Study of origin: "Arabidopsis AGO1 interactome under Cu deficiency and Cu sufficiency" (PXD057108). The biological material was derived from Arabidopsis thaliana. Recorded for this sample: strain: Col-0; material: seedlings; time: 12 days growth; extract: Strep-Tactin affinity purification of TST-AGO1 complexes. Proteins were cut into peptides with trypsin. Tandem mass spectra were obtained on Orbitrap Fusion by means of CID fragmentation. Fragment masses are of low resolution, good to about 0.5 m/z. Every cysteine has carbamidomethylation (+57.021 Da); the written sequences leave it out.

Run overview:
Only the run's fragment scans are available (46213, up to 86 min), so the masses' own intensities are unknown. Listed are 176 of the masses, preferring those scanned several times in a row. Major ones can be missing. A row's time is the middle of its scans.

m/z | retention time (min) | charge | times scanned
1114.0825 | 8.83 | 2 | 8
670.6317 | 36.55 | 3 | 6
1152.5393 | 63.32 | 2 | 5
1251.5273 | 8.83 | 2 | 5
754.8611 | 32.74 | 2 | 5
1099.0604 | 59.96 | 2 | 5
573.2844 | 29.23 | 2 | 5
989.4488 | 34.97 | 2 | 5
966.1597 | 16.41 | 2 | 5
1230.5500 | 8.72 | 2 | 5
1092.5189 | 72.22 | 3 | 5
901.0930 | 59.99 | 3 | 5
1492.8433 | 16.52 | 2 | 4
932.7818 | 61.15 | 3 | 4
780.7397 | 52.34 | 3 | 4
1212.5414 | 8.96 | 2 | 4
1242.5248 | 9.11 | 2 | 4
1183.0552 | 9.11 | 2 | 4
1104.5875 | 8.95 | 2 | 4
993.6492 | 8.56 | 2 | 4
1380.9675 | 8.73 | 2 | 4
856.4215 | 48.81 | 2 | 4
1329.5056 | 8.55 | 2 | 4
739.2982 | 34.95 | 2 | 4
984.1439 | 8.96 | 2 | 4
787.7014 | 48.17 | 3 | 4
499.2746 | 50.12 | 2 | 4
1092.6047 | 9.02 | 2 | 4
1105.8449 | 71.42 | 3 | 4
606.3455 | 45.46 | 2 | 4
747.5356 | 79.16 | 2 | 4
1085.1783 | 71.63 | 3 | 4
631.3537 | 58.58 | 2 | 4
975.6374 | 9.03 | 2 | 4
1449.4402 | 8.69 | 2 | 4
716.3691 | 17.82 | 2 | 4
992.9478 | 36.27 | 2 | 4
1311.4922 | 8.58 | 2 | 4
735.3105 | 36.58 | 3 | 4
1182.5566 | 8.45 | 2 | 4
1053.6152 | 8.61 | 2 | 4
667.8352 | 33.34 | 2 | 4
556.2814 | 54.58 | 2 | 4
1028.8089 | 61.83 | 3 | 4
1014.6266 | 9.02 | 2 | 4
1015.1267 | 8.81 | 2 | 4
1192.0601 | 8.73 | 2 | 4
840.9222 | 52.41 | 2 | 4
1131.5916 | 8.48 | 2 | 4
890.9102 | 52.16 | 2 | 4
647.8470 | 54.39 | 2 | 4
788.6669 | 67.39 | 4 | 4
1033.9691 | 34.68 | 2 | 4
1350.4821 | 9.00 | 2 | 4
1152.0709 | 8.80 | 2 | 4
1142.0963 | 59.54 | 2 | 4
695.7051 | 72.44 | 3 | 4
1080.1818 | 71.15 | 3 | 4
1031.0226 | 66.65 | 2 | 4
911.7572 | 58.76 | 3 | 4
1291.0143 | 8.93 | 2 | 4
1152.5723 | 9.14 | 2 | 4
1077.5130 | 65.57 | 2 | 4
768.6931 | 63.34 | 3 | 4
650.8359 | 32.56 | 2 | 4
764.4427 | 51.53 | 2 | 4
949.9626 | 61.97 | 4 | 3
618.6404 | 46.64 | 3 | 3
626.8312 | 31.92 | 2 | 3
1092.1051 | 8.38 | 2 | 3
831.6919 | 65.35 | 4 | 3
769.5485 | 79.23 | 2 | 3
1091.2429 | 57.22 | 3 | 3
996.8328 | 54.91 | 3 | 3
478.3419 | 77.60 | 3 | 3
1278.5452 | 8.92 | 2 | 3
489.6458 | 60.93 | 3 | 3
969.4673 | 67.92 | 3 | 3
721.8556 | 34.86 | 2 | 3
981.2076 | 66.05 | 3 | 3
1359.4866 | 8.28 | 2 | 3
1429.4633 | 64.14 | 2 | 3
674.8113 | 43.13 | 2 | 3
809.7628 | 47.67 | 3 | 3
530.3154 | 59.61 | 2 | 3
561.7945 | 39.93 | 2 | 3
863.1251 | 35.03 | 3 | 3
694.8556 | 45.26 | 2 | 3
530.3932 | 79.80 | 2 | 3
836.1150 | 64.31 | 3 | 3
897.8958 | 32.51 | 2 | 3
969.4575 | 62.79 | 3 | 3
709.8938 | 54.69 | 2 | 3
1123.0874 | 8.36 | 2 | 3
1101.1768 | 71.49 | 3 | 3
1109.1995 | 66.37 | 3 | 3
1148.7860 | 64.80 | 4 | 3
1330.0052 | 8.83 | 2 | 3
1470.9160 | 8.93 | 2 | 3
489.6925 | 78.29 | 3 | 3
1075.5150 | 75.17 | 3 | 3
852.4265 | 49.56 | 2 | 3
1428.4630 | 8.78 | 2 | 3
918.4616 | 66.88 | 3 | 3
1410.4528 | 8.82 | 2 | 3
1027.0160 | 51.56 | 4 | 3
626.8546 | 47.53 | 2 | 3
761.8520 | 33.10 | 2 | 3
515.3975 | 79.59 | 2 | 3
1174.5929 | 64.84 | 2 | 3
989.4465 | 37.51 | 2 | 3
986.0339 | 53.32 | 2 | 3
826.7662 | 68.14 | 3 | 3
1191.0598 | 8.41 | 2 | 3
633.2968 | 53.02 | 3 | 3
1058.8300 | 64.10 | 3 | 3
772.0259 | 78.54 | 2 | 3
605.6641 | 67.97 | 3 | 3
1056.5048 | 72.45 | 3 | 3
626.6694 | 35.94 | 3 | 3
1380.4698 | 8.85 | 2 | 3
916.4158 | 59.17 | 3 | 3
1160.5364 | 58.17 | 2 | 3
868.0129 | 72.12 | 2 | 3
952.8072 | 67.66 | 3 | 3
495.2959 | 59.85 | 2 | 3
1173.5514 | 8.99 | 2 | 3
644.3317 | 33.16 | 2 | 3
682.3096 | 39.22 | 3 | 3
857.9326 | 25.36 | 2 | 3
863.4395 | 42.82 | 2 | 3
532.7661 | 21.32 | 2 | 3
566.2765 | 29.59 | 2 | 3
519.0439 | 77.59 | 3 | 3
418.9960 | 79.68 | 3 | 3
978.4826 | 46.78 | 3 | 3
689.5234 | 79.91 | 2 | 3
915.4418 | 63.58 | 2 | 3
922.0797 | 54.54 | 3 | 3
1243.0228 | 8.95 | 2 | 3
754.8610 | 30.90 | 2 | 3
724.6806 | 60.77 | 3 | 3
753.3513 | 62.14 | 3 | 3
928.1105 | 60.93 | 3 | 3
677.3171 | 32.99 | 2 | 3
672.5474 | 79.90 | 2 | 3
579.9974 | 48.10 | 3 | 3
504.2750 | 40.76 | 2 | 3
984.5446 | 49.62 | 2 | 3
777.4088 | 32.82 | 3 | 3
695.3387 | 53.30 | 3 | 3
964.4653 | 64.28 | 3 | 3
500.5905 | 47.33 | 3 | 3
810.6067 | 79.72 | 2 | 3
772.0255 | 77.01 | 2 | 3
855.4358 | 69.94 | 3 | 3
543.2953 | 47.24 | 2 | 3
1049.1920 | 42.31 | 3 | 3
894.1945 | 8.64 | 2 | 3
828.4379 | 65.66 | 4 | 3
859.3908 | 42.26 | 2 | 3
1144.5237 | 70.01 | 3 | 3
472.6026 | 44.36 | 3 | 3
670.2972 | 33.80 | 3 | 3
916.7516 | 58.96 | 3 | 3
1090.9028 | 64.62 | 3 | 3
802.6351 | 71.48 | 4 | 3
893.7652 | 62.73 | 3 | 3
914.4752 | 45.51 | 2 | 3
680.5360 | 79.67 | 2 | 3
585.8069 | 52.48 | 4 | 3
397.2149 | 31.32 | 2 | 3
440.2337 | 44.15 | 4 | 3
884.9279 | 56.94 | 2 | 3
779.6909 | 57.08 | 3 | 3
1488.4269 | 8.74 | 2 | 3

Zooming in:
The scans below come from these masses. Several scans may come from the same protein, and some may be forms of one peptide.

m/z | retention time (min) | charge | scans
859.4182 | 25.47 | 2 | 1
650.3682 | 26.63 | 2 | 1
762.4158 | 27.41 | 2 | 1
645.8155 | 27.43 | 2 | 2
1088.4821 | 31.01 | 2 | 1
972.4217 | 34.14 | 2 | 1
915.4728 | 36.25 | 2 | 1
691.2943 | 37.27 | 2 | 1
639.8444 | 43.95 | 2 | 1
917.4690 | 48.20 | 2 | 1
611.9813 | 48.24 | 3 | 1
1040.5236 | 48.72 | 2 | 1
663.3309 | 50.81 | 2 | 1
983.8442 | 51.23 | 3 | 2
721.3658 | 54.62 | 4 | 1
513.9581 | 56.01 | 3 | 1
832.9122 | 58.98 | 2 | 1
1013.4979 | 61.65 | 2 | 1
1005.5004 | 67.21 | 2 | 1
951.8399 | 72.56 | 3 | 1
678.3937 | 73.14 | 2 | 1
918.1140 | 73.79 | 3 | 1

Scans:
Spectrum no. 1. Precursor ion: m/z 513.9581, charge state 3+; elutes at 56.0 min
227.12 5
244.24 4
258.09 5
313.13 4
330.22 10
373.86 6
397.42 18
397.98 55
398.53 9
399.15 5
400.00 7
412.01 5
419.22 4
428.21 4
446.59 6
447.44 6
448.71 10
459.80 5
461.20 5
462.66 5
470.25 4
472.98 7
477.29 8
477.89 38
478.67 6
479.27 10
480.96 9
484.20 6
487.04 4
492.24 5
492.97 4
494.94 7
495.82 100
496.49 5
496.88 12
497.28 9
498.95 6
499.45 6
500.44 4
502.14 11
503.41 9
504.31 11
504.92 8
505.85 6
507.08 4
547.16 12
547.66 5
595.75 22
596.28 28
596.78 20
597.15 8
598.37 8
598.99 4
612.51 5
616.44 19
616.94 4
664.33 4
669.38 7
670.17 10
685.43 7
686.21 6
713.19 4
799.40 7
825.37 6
Peak annotations: no ion series assigned
Possible sequences: unidentified

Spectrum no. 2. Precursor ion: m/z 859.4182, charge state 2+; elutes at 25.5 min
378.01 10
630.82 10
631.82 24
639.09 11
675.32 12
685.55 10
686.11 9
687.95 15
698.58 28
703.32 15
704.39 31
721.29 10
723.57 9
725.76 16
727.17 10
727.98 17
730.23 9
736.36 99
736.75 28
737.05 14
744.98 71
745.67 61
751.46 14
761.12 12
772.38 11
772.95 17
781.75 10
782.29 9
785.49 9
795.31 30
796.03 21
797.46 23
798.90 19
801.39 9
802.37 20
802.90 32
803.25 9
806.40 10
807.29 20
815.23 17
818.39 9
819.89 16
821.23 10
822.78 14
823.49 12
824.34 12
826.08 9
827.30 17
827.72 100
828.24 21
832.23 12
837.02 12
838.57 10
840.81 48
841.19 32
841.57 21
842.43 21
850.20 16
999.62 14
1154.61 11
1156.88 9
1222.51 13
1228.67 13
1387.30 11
Peak annotations: no ion series assigned
Possible sequences: unknown

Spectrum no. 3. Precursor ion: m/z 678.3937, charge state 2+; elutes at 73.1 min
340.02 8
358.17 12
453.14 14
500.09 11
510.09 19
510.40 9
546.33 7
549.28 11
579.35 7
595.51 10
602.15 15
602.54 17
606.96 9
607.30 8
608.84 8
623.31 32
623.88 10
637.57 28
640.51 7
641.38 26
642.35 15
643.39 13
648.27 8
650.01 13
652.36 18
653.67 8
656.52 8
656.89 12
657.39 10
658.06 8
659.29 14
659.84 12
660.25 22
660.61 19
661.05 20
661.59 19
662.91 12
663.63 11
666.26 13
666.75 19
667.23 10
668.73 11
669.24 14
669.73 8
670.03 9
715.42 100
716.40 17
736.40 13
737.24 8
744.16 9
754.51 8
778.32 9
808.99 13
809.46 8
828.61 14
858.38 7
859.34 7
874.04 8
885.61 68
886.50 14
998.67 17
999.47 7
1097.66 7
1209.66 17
Peak annotations: y_6 = 715.42, y_7 +I = 828.61, y_8 +G = 885.61, y_9 +L = 998.67, y_9²⁺ = 500.09, y_10 +V = 1097.66, b_3 +EEV = 358.17, b_6 +LGI = 641.38, b_7 +L = 754.51, b_11 = 1209.66, b_6-H2O = 623.31, b_7-H2O = 736.40, y_6 M+1 = 716.40, b_7-H2O M+1 = 737.24, y_8 M+1 = 886.50
Possible sequences:
1. EEVLGILDQIVK (0.99)
Protein: Nuclear poly(A) polymerase 1 (PAPS1, Q9LMT2)

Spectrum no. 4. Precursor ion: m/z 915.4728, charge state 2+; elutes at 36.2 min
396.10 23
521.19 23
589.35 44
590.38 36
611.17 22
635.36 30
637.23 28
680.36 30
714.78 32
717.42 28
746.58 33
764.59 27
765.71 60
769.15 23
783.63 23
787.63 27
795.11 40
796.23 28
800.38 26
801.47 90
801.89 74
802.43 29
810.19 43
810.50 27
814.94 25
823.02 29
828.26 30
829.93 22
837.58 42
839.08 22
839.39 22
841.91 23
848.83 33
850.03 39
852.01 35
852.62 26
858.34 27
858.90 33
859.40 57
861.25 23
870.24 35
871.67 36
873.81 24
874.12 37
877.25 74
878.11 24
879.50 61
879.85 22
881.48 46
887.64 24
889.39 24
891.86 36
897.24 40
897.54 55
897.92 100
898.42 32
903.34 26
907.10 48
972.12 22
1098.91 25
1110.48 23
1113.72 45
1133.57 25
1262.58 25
Peak annotations: y_5 = 589.35, y_6 +Q = 717.42, y_10 = 1133.57, y_14²⁺ = 795.11, y_15²⁺ +Q = 858.90, b_10 = 1113.72, b_6-NH3 = 680.36
Possible sequences:
1. LQAQQQDSTIQNLQSK (0.50)
Protein: Kinesin-like protein KIN-14B (KIN14B, Q9FKP4), if the peptide is right

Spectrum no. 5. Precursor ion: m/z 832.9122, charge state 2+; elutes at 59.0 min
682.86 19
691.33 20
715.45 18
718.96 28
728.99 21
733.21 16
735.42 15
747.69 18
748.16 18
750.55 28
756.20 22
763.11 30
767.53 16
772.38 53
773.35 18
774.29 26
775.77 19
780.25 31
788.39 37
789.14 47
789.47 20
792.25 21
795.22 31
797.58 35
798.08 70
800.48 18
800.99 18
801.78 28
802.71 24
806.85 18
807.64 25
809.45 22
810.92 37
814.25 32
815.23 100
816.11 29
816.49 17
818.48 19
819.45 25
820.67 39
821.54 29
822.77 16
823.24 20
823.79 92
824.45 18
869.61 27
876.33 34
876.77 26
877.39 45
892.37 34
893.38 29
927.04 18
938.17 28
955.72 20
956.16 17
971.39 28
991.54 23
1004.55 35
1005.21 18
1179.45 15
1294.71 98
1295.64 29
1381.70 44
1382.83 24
Peak annotations: y_8 = 971.39, y_11 +PII = 1294.71, y_12 +S = 1381.70, precursor-H2O²⁺ = 823.79, y_11 M+1 = 1295.64, y_12 M+1 = 1382.83
Possible sequences:
1. SPVSPIIEDSVFSCK (0.85)
Protein: Calmodulin-interacting protein 111 (CIP111, Q9LET7)

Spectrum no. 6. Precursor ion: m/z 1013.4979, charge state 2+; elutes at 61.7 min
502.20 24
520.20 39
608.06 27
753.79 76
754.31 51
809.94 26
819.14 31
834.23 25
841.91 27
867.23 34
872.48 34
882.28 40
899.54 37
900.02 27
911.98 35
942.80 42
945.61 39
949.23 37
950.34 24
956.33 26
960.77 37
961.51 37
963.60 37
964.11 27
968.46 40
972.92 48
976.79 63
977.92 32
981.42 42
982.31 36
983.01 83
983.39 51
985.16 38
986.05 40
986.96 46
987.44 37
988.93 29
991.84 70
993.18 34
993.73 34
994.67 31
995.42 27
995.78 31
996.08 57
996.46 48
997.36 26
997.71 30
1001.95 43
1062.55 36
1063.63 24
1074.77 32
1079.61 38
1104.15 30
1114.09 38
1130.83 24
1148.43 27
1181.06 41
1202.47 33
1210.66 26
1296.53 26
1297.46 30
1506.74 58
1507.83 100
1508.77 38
Peak annotations: y_10 = 1062.55, y_12 +SM(+15.99) = 1296.53, y_14 +PI = 1506.74, y_14²⁺ = 753.79, b_5 = 520.20, b_5-H2O = 502.20, y_10 M+1 = 1063.63
Possible sequences:
1. FGVSEPISM(+15.99)GGPTEFDVIK (0.60)
Protein: Nuclear poly(A) polymerase 1 (PAPS1, Q9LMT2), if the peptide is right

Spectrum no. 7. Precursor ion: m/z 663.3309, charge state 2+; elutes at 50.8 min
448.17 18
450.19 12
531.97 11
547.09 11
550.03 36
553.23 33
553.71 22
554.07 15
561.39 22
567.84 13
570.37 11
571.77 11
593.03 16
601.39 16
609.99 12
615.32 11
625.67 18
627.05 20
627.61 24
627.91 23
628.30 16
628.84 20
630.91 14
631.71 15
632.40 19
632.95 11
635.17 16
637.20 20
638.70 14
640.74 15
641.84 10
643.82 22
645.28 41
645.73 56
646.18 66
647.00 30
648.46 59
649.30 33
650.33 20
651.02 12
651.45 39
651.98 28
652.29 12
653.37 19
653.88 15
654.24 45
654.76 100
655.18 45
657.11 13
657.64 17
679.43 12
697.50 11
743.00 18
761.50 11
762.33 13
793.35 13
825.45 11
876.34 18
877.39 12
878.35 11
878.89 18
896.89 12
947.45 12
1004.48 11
Peak annotations: y_3 +ICR = 448.17, y_4 +L = 561.39, y_5 +S = 648.46, y_6 +I = 761.50, y_7 +D = 876.34, y_8 +A = 947.45, y_9 +G = 1004.48, y_10²⁺ +T = 553.23, b_5 = 450.19, precursor-H2O²⁺ = 654.76, y_7 M+1 = 877.39
Possible sequences:
1. GYTGADISLICR (0.99)
Protein: Calmodulin-interacting protein 111 (CIP111, Q9LET7)

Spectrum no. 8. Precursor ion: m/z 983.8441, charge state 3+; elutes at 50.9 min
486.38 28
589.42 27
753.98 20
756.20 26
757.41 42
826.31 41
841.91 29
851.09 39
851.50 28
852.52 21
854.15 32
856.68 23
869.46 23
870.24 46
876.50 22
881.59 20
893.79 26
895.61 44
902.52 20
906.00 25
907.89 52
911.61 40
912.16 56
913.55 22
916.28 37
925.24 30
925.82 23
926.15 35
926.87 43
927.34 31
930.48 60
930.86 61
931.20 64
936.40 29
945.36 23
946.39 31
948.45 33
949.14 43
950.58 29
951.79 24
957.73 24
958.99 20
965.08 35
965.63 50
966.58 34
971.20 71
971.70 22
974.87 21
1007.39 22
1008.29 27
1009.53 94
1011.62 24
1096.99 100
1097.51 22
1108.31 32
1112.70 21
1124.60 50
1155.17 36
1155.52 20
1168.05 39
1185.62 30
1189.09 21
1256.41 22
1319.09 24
Peak annotations: y_4 = 486.38, y_9 = 1009.53, y_10 +D = 1124.60, y_20²⁺ = 1096.99, y_23³⁺ +SKD = 841.91, y_24²⁺ +I = 1319.09, b_7 = 757.41, b_17²⁺ = 913.55, b_18²⁺ +D = 971.20, y_25³⁺ or y_8 = 912.16
Possible sequences:
1. SEPISKDPPENVVAFSKDPPESLPIEK (0.90)
Protein: Nuclear poly(A) polymerase 1 (PAPS1, Q9LMT2)

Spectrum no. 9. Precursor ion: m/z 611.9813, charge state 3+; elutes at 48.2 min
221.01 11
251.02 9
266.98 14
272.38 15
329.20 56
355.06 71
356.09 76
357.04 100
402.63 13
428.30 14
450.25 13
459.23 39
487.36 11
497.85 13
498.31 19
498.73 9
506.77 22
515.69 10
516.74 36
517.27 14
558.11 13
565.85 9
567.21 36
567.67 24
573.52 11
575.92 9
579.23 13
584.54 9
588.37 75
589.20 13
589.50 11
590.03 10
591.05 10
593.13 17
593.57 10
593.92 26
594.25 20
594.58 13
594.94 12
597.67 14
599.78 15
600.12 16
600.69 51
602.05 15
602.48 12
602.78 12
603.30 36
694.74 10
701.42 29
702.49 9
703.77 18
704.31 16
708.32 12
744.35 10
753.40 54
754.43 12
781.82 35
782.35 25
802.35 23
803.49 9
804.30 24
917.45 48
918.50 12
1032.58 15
Peak annotations: y_3 +GPR = 329.20, y_4 +V = 428.30, y_5 +C = 588.37, y_6 +L = 701.42, y_7 +T = 802.35, y_9²⁺ +ID = 515.69, y_10²⁺ +D = 573.52, b_9 = 804.30, b_9²⁺ = 402.63, b_10²⁺ +I = 459.23, b_11 +D = 1032.58, b_11²⁺ = 516.74, b_12²⁺ +T = 567.21, b_14²⁺ +LC = 703.77, b_15²⁺ +V = 753.40, b_16²⁺ +G = 781.82, b_15-H2O²⁺ = 744.35, y_8 or b_10 = 917.45, y_5 M+1 = 589.20, y_6 M+1 = 702.49, y_7 M+1 = 803.49
Possible sequences:
1. LGVHGPGADIDTLCVGPR (0.99)
Protein: Nuclear poly(A) polymerase 1 (PAPS1, Q9LMT2)

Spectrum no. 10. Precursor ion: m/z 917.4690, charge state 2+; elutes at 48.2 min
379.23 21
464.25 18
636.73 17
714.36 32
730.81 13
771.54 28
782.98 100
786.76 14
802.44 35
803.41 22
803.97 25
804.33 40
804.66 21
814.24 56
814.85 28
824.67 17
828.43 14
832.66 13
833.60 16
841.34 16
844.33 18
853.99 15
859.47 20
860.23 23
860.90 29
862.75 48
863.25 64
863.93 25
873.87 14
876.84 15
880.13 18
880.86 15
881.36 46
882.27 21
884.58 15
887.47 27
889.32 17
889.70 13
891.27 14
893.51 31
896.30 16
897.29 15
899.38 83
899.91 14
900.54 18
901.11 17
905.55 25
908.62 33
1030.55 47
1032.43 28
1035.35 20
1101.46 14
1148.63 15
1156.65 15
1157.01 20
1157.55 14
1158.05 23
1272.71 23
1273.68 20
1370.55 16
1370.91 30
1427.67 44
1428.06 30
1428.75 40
The same neutral mass as scan 9, in a different charge state and at about the same time. Shared peaks include scan 9's b_9, b_11 and y_7.
Peak annotations: y_7 = 802.44, y_9 +ID = 1030.55, y_13 = 1370.91, y_14 +G = 1427.67, y_14²⁺ = 714.36, y_15²⁺ +H = 782.98, y_16²⁺ +V = 832.66, y_17²⁺ +G = 860.90, b_5 = 464.25, b_9 = 804.33, b_11 +ID = 1032.43, a_4 = 379.23, b_10-H2O or y_8-H2O = 899.38, precursor-H2O²⁺ = 908.62, y_7 M+1 = 803.41
Possible sequences:
1. LGVHGPGADIDTLCVGPR (0.90)
Protein: Nuclear poly(A) polymerase 1 (PAPS1, Q9LMT2)

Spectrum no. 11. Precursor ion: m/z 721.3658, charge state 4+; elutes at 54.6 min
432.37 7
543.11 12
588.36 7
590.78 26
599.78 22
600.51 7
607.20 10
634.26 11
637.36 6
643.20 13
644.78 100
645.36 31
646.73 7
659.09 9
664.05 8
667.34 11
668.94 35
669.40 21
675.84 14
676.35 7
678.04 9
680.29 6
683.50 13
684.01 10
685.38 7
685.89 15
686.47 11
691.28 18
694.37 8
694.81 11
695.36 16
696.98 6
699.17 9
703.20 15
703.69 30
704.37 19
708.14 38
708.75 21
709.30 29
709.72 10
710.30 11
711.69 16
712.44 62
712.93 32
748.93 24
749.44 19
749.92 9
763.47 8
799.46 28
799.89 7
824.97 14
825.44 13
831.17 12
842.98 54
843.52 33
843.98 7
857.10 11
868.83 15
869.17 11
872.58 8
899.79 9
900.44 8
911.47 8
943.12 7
Peak annotations: y_12²⁺ = 588.36, y_14²⁺ +SA = 667.34, y_15²⁺ +Y = 748.93, y_16²⁺ +T = 799.46, y_17²⁺ +S = 842.98, y_18²⁺ +I = 899.79, y_19²⁺ +S = 943.12, b_10²⁺ = 599.78
Possible sequences:
1. DYNSDQKFSISTYSASGVALTSTALKK (0.90)
Protein: Mitochondrial outer membrane protein porin 2 (VDAC2, Q9FJX3)

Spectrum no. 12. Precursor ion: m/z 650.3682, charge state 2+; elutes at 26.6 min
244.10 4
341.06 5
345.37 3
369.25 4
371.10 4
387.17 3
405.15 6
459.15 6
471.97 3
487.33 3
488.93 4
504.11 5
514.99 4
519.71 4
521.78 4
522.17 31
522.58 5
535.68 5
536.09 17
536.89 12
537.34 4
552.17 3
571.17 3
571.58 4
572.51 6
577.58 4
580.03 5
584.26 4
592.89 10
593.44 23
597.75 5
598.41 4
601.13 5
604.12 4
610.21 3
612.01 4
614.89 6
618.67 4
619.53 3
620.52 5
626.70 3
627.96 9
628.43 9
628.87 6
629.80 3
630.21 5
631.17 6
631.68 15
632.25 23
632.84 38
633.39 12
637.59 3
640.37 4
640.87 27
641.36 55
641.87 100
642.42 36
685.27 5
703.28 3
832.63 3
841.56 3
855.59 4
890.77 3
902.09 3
Peak annotations: y_2 +PK = 244.10, y_6 = 685.27, y_9²⁺ +QTQ = 522.17, precursor-H2O²⁺ = 641.36
Possible sequences:
1. QEQTQILSKPK (0.99)
Protein: Pentatricopeptide repeat-containing protein At5g46580, chloroplastic (At5g46580, Q9LS25)

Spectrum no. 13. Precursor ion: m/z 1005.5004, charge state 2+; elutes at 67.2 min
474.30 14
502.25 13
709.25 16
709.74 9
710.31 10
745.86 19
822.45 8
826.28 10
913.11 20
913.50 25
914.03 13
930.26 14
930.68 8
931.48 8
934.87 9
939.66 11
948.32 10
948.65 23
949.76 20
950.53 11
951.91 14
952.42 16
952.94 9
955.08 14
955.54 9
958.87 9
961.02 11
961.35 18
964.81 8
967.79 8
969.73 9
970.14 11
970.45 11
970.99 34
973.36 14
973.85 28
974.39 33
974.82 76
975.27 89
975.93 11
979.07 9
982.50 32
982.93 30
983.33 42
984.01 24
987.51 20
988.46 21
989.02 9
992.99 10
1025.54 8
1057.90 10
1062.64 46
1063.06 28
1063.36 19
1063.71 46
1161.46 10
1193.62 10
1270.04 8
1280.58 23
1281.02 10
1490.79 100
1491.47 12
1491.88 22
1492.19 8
Peak annotations: y_4 = 474.30, y_8 = 948.65, y_10 +GG = 1062.64, y_11 +M = 1193.62, y_12 +S = 1280.58, y_14 +PI = 1490.79, b_5-H2O = 502.25, y_8-H2O or b_9-H2O = 930.68, b_10-H2O or y_9-H2O = 987.51
Possible sequences:
1. FGVSEPISMGGPTEFDVIK (0.90)
Protein: Nuclear poly(A) polymerase 1 (PAPS1, Q9LMT2)

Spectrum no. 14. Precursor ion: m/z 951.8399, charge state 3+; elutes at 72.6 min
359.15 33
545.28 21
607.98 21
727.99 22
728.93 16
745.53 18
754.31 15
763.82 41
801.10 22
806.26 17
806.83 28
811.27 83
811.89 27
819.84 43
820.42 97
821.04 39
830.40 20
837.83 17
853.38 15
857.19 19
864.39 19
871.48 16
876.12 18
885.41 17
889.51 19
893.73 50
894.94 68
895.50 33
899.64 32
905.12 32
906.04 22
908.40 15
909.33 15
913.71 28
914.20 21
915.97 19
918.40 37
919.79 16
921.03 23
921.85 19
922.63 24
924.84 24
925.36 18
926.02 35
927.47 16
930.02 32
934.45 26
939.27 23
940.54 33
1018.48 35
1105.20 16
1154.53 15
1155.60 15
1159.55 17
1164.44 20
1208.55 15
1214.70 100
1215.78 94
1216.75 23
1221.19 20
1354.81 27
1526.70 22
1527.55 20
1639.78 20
Peak annotations: y_3 +VLK = 359.15, y_5 +GE = 545.28, y_8 +DVA = 830.40, y_10 +TS = 1018.48, y_12 +PV = 1214.70, y_12²⁺ = 607.98, y_17²⁺ = 864.39, y_22²⁺ = 1164.44, b_14 = 1526.70, b_14²⁺ = 763.82, b_15 +L = 1639.78, b_15²⁺ = 820.42, b_17²⁺ +PV = 918.40, y_12 M+1 = 1215.78, b_14 M+1 = 1527.55
Possible sequences:
1. EGQVIGYLHQ(+0.98)LGTELPVTSDVAGEVLK (0.40)
2. EGQVIGYLHQLGTELPVTSDVAGEVLK via the M+1 peak (0.20)
3. EGQ(+0.98)VIGYLHQLGTELPVTSDVAGEVLK (0.15)
Protein: AT3g56130/F18O21_90 (BLP3, Q93W03), if the peptide is right

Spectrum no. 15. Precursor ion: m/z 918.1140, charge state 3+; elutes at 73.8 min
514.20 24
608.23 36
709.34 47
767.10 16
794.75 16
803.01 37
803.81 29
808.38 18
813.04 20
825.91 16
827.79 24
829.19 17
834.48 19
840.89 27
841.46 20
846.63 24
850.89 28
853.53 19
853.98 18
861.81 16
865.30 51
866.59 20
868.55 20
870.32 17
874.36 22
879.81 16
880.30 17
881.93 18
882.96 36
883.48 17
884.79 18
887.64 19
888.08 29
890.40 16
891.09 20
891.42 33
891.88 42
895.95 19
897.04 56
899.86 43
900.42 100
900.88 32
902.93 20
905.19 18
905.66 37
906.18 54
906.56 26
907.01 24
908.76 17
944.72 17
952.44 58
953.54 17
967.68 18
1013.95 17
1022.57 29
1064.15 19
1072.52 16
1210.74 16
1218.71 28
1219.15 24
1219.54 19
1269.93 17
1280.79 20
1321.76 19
Peak annotations: y_4 = 608.23, y_5 +T = 709.34, y_6 +V = 808.38, y_7 +G = 865.30, y_8 +S = 952.44, y_15²⁺ = 853.53, y_22²⁺ = 1218.71, y_23³⁺ +T = 846.63, y_24³⁺ +T = 880.30, b_17²⁺ = 900.42, b_21²⁺ = 1072.52, b_17-H2O²⁺ = 891.42, y_8 M+1 = 953.54
Possible sequences:
1. LTTPSFGDLNHLISATMSGVTCCLR via the M+1 peak (0.60)
2. LTTPSFGDLN(+0.98)HLISATMSGVTCCLR (0.20)
Protein: Tubulin beta-3 chain (TUBB3, Q9ASR0) (or a close relative), if the peptide is right

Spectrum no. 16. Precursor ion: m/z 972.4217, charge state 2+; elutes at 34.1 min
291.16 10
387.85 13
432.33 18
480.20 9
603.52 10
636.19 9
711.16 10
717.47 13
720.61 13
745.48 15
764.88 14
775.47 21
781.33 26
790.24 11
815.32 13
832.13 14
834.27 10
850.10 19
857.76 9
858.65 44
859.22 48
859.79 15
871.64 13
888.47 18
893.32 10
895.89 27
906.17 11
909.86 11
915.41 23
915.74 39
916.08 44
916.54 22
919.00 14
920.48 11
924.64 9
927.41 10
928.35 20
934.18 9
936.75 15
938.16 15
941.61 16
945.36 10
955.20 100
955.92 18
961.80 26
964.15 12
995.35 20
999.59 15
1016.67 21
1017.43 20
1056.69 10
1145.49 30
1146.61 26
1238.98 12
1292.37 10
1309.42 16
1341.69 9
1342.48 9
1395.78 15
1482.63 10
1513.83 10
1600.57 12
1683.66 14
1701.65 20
Peak annotations: y_4 = 432.33, y_6 +GN = 603.52, y_7 +N = 717.47, y_9 +NG = 888.47, y_10 +Q = 1016.67, y_11 +E = 1145.49, y_13 +SY = 1395.78, y_14 +S = 1482.63, y_17²⁺ +AFE = 915.74, b_6 = 636.19, b_8 +YE = 928.35, b_12 = 1341.69, y_10-NH3 = 999.59, b_7-H2O = 781.33, b_16-NH3 = 1683.66, y_11 M+1 = 1146.61
Possible sequences:
1. NAFESSYEQNGNGNSTPK (0.99)
Protein: Calmodulin-interacting protein 111 (CIP111, Q9LET7)

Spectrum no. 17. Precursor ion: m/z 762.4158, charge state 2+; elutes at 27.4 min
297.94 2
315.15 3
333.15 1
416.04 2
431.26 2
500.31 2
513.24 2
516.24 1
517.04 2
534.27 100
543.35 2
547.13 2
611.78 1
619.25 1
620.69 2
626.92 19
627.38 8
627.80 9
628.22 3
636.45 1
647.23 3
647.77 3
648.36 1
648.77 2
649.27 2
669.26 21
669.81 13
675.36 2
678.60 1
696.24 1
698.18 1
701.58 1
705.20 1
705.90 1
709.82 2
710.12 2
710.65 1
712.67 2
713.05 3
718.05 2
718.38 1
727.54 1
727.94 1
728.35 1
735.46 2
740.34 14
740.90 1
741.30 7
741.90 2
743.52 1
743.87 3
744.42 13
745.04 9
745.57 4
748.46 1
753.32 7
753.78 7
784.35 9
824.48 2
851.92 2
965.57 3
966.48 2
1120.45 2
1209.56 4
Peak annotations: y_3 +PAK = 315.15, y_5 +GK = 500.31, y_9 = 965.57, y_12²⁺ +PFK = 669.26, y_13²⁺ +S = 713.05, b_4 = 431.26, b_11 = 1209.56, precursor-H2O²⁺ = 753.32, y_9 M+1 = 966.48
Possible sequences:
1. VSPFKNTSYGKPAK (0.90)
Protein: AT3g56130/F18O21_90 (BLP3, Q93W03)

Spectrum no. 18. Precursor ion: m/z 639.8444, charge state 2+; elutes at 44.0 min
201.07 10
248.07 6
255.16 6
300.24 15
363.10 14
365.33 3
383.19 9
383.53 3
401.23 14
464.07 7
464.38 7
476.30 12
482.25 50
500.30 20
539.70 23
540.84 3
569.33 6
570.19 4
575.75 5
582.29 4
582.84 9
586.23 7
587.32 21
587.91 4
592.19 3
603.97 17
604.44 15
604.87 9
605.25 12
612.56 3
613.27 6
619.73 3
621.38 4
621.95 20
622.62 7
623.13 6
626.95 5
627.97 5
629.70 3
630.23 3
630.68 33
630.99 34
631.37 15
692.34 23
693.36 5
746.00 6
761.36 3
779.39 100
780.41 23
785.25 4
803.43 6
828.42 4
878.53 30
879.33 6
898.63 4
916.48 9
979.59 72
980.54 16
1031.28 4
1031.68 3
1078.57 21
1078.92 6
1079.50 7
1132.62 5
Peak annotations: y_2 +TK = 248.07, y_3 +D = 363.10, y_4 +I = 476.30, y_6 +SE = 692.34, y_7 +S = 779.39, y_8 +V = 878.53, y_9 +T = 979.59, y_10 +V = 1078.57, y_10²⁺ = 539.70, b_2 +SL = 201.07, b_3 +V = 300.24, b_4 +T = 401.23, b_5 +V = 500.30, b_8 +SSE = 803.43, b_9 +I = 916.48, b_11 +DT = 1132.62, y_7-H2O = 761.36, b_4-H2O = 383.19, b_5-H2O = 482.25, b_6-H2O = 569.33, b_9-H2O = 898.63, b_6 or y_5-H2O = 587.32, precursor-H2O²⁺ = 630.99, y_6 M+1 = 693.36, y_7 M+1 = 780.41, y_8 M+1 = 879.33, y_9 M+1 = 980.54
Possible sequences:
1. SLVTVSSEIDTK (0.99)
Protein: Mitochondrial outer membrane protein porin 2 (VDAC2, Q9FJX3)

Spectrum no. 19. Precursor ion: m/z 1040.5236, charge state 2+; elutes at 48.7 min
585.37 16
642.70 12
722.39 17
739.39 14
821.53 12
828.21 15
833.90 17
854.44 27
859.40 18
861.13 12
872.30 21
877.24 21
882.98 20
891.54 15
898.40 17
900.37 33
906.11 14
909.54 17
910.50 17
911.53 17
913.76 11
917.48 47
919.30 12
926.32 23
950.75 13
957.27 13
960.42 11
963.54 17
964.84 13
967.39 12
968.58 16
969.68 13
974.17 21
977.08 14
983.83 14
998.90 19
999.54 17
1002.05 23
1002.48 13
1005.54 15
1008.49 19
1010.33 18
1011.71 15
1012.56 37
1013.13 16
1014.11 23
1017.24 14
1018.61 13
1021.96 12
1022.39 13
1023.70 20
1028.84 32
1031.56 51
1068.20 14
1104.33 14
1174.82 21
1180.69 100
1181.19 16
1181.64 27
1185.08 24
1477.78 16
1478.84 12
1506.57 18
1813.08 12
Peak annotations: y_9 = 1012.56, y_11 +PA = 1180.69, y_13 +HC = 1477.78, b_7 = 900.37, y_8-NH3 = 898.40, b_5-H2O = 585.37, b_6-H2O = 722.39, a_7 = 872.30, y_13²⁺ or y_6-H2O = 739.39, precursor-H2O²⁺ = 1031.56, y_13 M+1 = 1478.84
Possible sequences:
1. EMIQTHCPAPASDIQILR (0.90)
Protein: NADH--cytochrome b5 reductase 1 (CBR1, Q9ZNT1)

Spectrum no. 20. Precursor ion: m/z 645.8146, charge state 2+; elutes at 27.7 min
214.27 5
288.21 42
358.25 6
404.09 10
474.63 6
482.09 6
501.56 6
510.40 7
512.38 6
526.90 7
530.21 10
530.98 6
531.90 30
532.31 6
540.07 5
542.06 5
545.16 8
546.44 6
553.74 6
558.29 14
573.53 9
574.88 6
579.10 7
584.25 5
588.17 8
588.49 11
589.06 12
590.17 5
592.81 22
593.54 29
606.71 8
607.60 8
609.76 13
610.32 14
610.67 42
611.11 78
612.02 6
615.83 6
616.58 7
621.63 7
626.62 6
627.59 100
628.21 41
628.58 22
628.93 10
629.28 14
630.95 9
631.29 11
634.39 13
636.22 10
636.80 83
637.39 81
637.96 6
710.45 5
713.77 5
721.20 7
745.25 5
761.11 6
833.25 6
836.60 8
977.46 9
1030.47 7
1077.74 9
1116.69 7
Peak annotations: no ion series assigned
Possible sequences: no reliable match

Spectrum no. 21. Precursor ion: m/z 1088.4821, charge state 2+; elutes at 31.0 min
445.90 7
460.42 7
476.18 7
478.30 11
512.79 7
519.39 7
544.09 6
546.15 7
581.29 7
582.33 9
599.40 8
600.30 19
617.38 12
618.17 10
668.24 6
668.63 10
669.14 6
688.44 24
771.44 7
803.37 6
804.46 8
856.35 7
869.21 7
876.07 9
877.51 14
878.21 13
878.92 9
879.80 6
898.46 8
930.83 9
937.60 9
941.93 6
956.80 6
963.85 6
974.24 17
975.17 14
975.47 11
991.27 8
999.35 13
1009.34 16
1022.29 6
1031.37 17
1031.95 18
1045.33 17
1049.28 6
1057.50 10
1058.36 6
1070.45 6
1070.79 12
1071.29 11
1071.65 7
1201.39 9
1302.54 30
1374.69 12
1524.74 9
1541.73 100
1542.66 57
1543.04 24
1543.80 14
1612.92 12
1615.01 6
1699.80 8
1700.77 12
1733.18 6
Peak annotations: y_6 = 668.24, y_8 +TE = 898.46, y_9 +T = 999.35, y_11 +TT = 1201.39, y_12 +T = 1302.54, y_15 +PAA = 1541.73, y_15²⁺ = 771.44, y_16 +A = 1612.92, y_17 +S = 1699.80, y_21²⁺ = 1031.95, b_9 = 803.37, y_5-H2O = 519.39, y_15-NH3 = 1524.74, b_6-H2O = 546.15, b_7-H2O = 617.38, b_10-H2O = 856.35, y_15 M+1 = 1542.66
Possible sequences:
1. NSSTSSAPAATTTTTEMSSESK (0.90)
Protein: Nuclear poly(A) polymerase 1 (PAPS1, Q9LMT2)

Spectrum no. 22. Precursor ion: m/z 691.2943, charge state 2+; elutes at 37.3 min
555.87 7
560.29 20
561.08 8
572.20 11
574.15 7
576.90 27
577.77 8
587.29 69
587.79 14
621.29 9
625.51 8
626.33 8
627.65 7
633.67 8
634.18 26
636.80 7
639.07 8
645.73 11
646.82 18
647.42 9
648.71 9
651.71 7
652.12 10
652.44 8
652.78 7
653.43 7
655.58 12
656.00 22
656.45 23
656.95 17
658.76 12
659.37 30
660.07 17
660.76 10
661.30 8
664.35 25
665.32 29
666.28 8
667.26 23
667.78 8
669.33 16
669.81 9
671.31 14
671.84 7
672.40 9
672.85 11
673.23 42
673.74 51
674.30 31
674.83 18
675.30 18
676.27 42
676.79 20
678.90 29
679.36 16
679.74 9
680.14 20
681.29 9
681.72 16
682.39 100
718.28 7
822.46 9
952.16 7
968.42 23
Peak annotations: y_6 = 679.36, y_8 +CE = 968.42, b_5 = 574.15, precursor-H2O²⁺ = 682.39
Possible sequences:
1. GNEICEAMESNK (0.85)
Protein: Nuclear poly(A) polymerase 1 (PAPS1, Q9LMT2)

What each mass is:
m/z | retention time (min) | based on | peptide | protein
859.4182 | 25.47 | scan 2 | unknown | -
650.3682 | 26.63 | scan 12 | QEQTQILSKPK | At5g46580
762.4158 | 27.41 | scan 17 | VSPFKNTSYGKPAK | BLP3
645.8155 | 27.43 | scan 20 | unknown | -
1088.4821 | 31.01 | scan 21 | NSSTSSAPAATTTTTEMSSESK | PAPS1
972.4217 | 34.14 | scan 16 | NAFESSYEQNGNGNSTPK | CIP111
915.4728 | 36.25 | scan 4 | LQAQQQDSTIQNLQSK (only a guess) | KIN14B, if the peptide is right
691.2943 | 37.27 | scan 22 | GNEICEAMESNK | PAPS1
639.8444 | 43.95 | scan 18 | SLVTVSSEIDTK | VDAC2
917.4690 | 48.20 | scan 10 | LGVHGPGADIDTLCVGPR | PAPS1
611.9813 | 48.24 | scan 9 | LGVHGPGADIDTLCVGPR | PAPS1
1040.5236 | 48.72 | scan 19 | EMIQTHCPAPASDIQILR | CBR1
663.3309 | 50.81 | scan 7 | GYTGADISLICR | CIP111
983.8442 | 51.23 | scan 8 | SEPISKDPPENVVAFSKDPPESLPIEK | PAPS1
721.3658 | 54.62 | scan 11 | DYNSDQKFSISTYSASGVALTSTALKK | VDAC2
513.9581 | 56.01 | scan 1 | unknown | -
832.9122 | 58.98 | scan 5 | SPVSPIIEDSVFSCK | CIP111
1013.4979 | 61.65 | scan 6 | FGVSEPISM(+15.99)GGPTEFDVIK (uncertain) | PAPS1, if the peptide is right
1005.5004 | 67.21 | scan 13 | FGVSEPISMGGPTEFDVIK | PAPS1
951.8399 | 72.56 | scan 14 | EGQVIGYLHQ(+0.98)LGTELPVTSDVAGEVLK (only a guess) | BLP3, if the peptide is right
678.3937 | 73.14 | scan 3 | EEVLGILDQIVK | PAPS1
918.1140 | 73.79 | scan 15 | LTTPSFGDLNHLISATMSGVTCCLR via the M+1 peak (uncertain) | TUBB3 (or a close relative), if the peptide is right

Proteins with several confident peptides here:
- Scans 3, 8, 9, 10, 13, 21 and 22: 6 peptides of Nuclear poly(A) polymerase 1 (PAPS1, Q9LMT2). These scans cover residues 11-29, 53-64, 96-113, 336-347, 506-527 and 592-618 of its 713 residues. Scan 6 may belong here too.
- Scans 5, 7 and 16: 3 peptides of Calmodulin-interacting protein 111 (CIP111, Q9LET7). These scans cover residues 224-241, 256-270 and 927-938 of its 1022 residues.
- Scans 11 and 18: 2 peptides of Mitochondrial outer membrane protein porin 2 (VDAC2, Q9FJX3). These scans cover residues 22-48 and 249-260 of its 276 residues.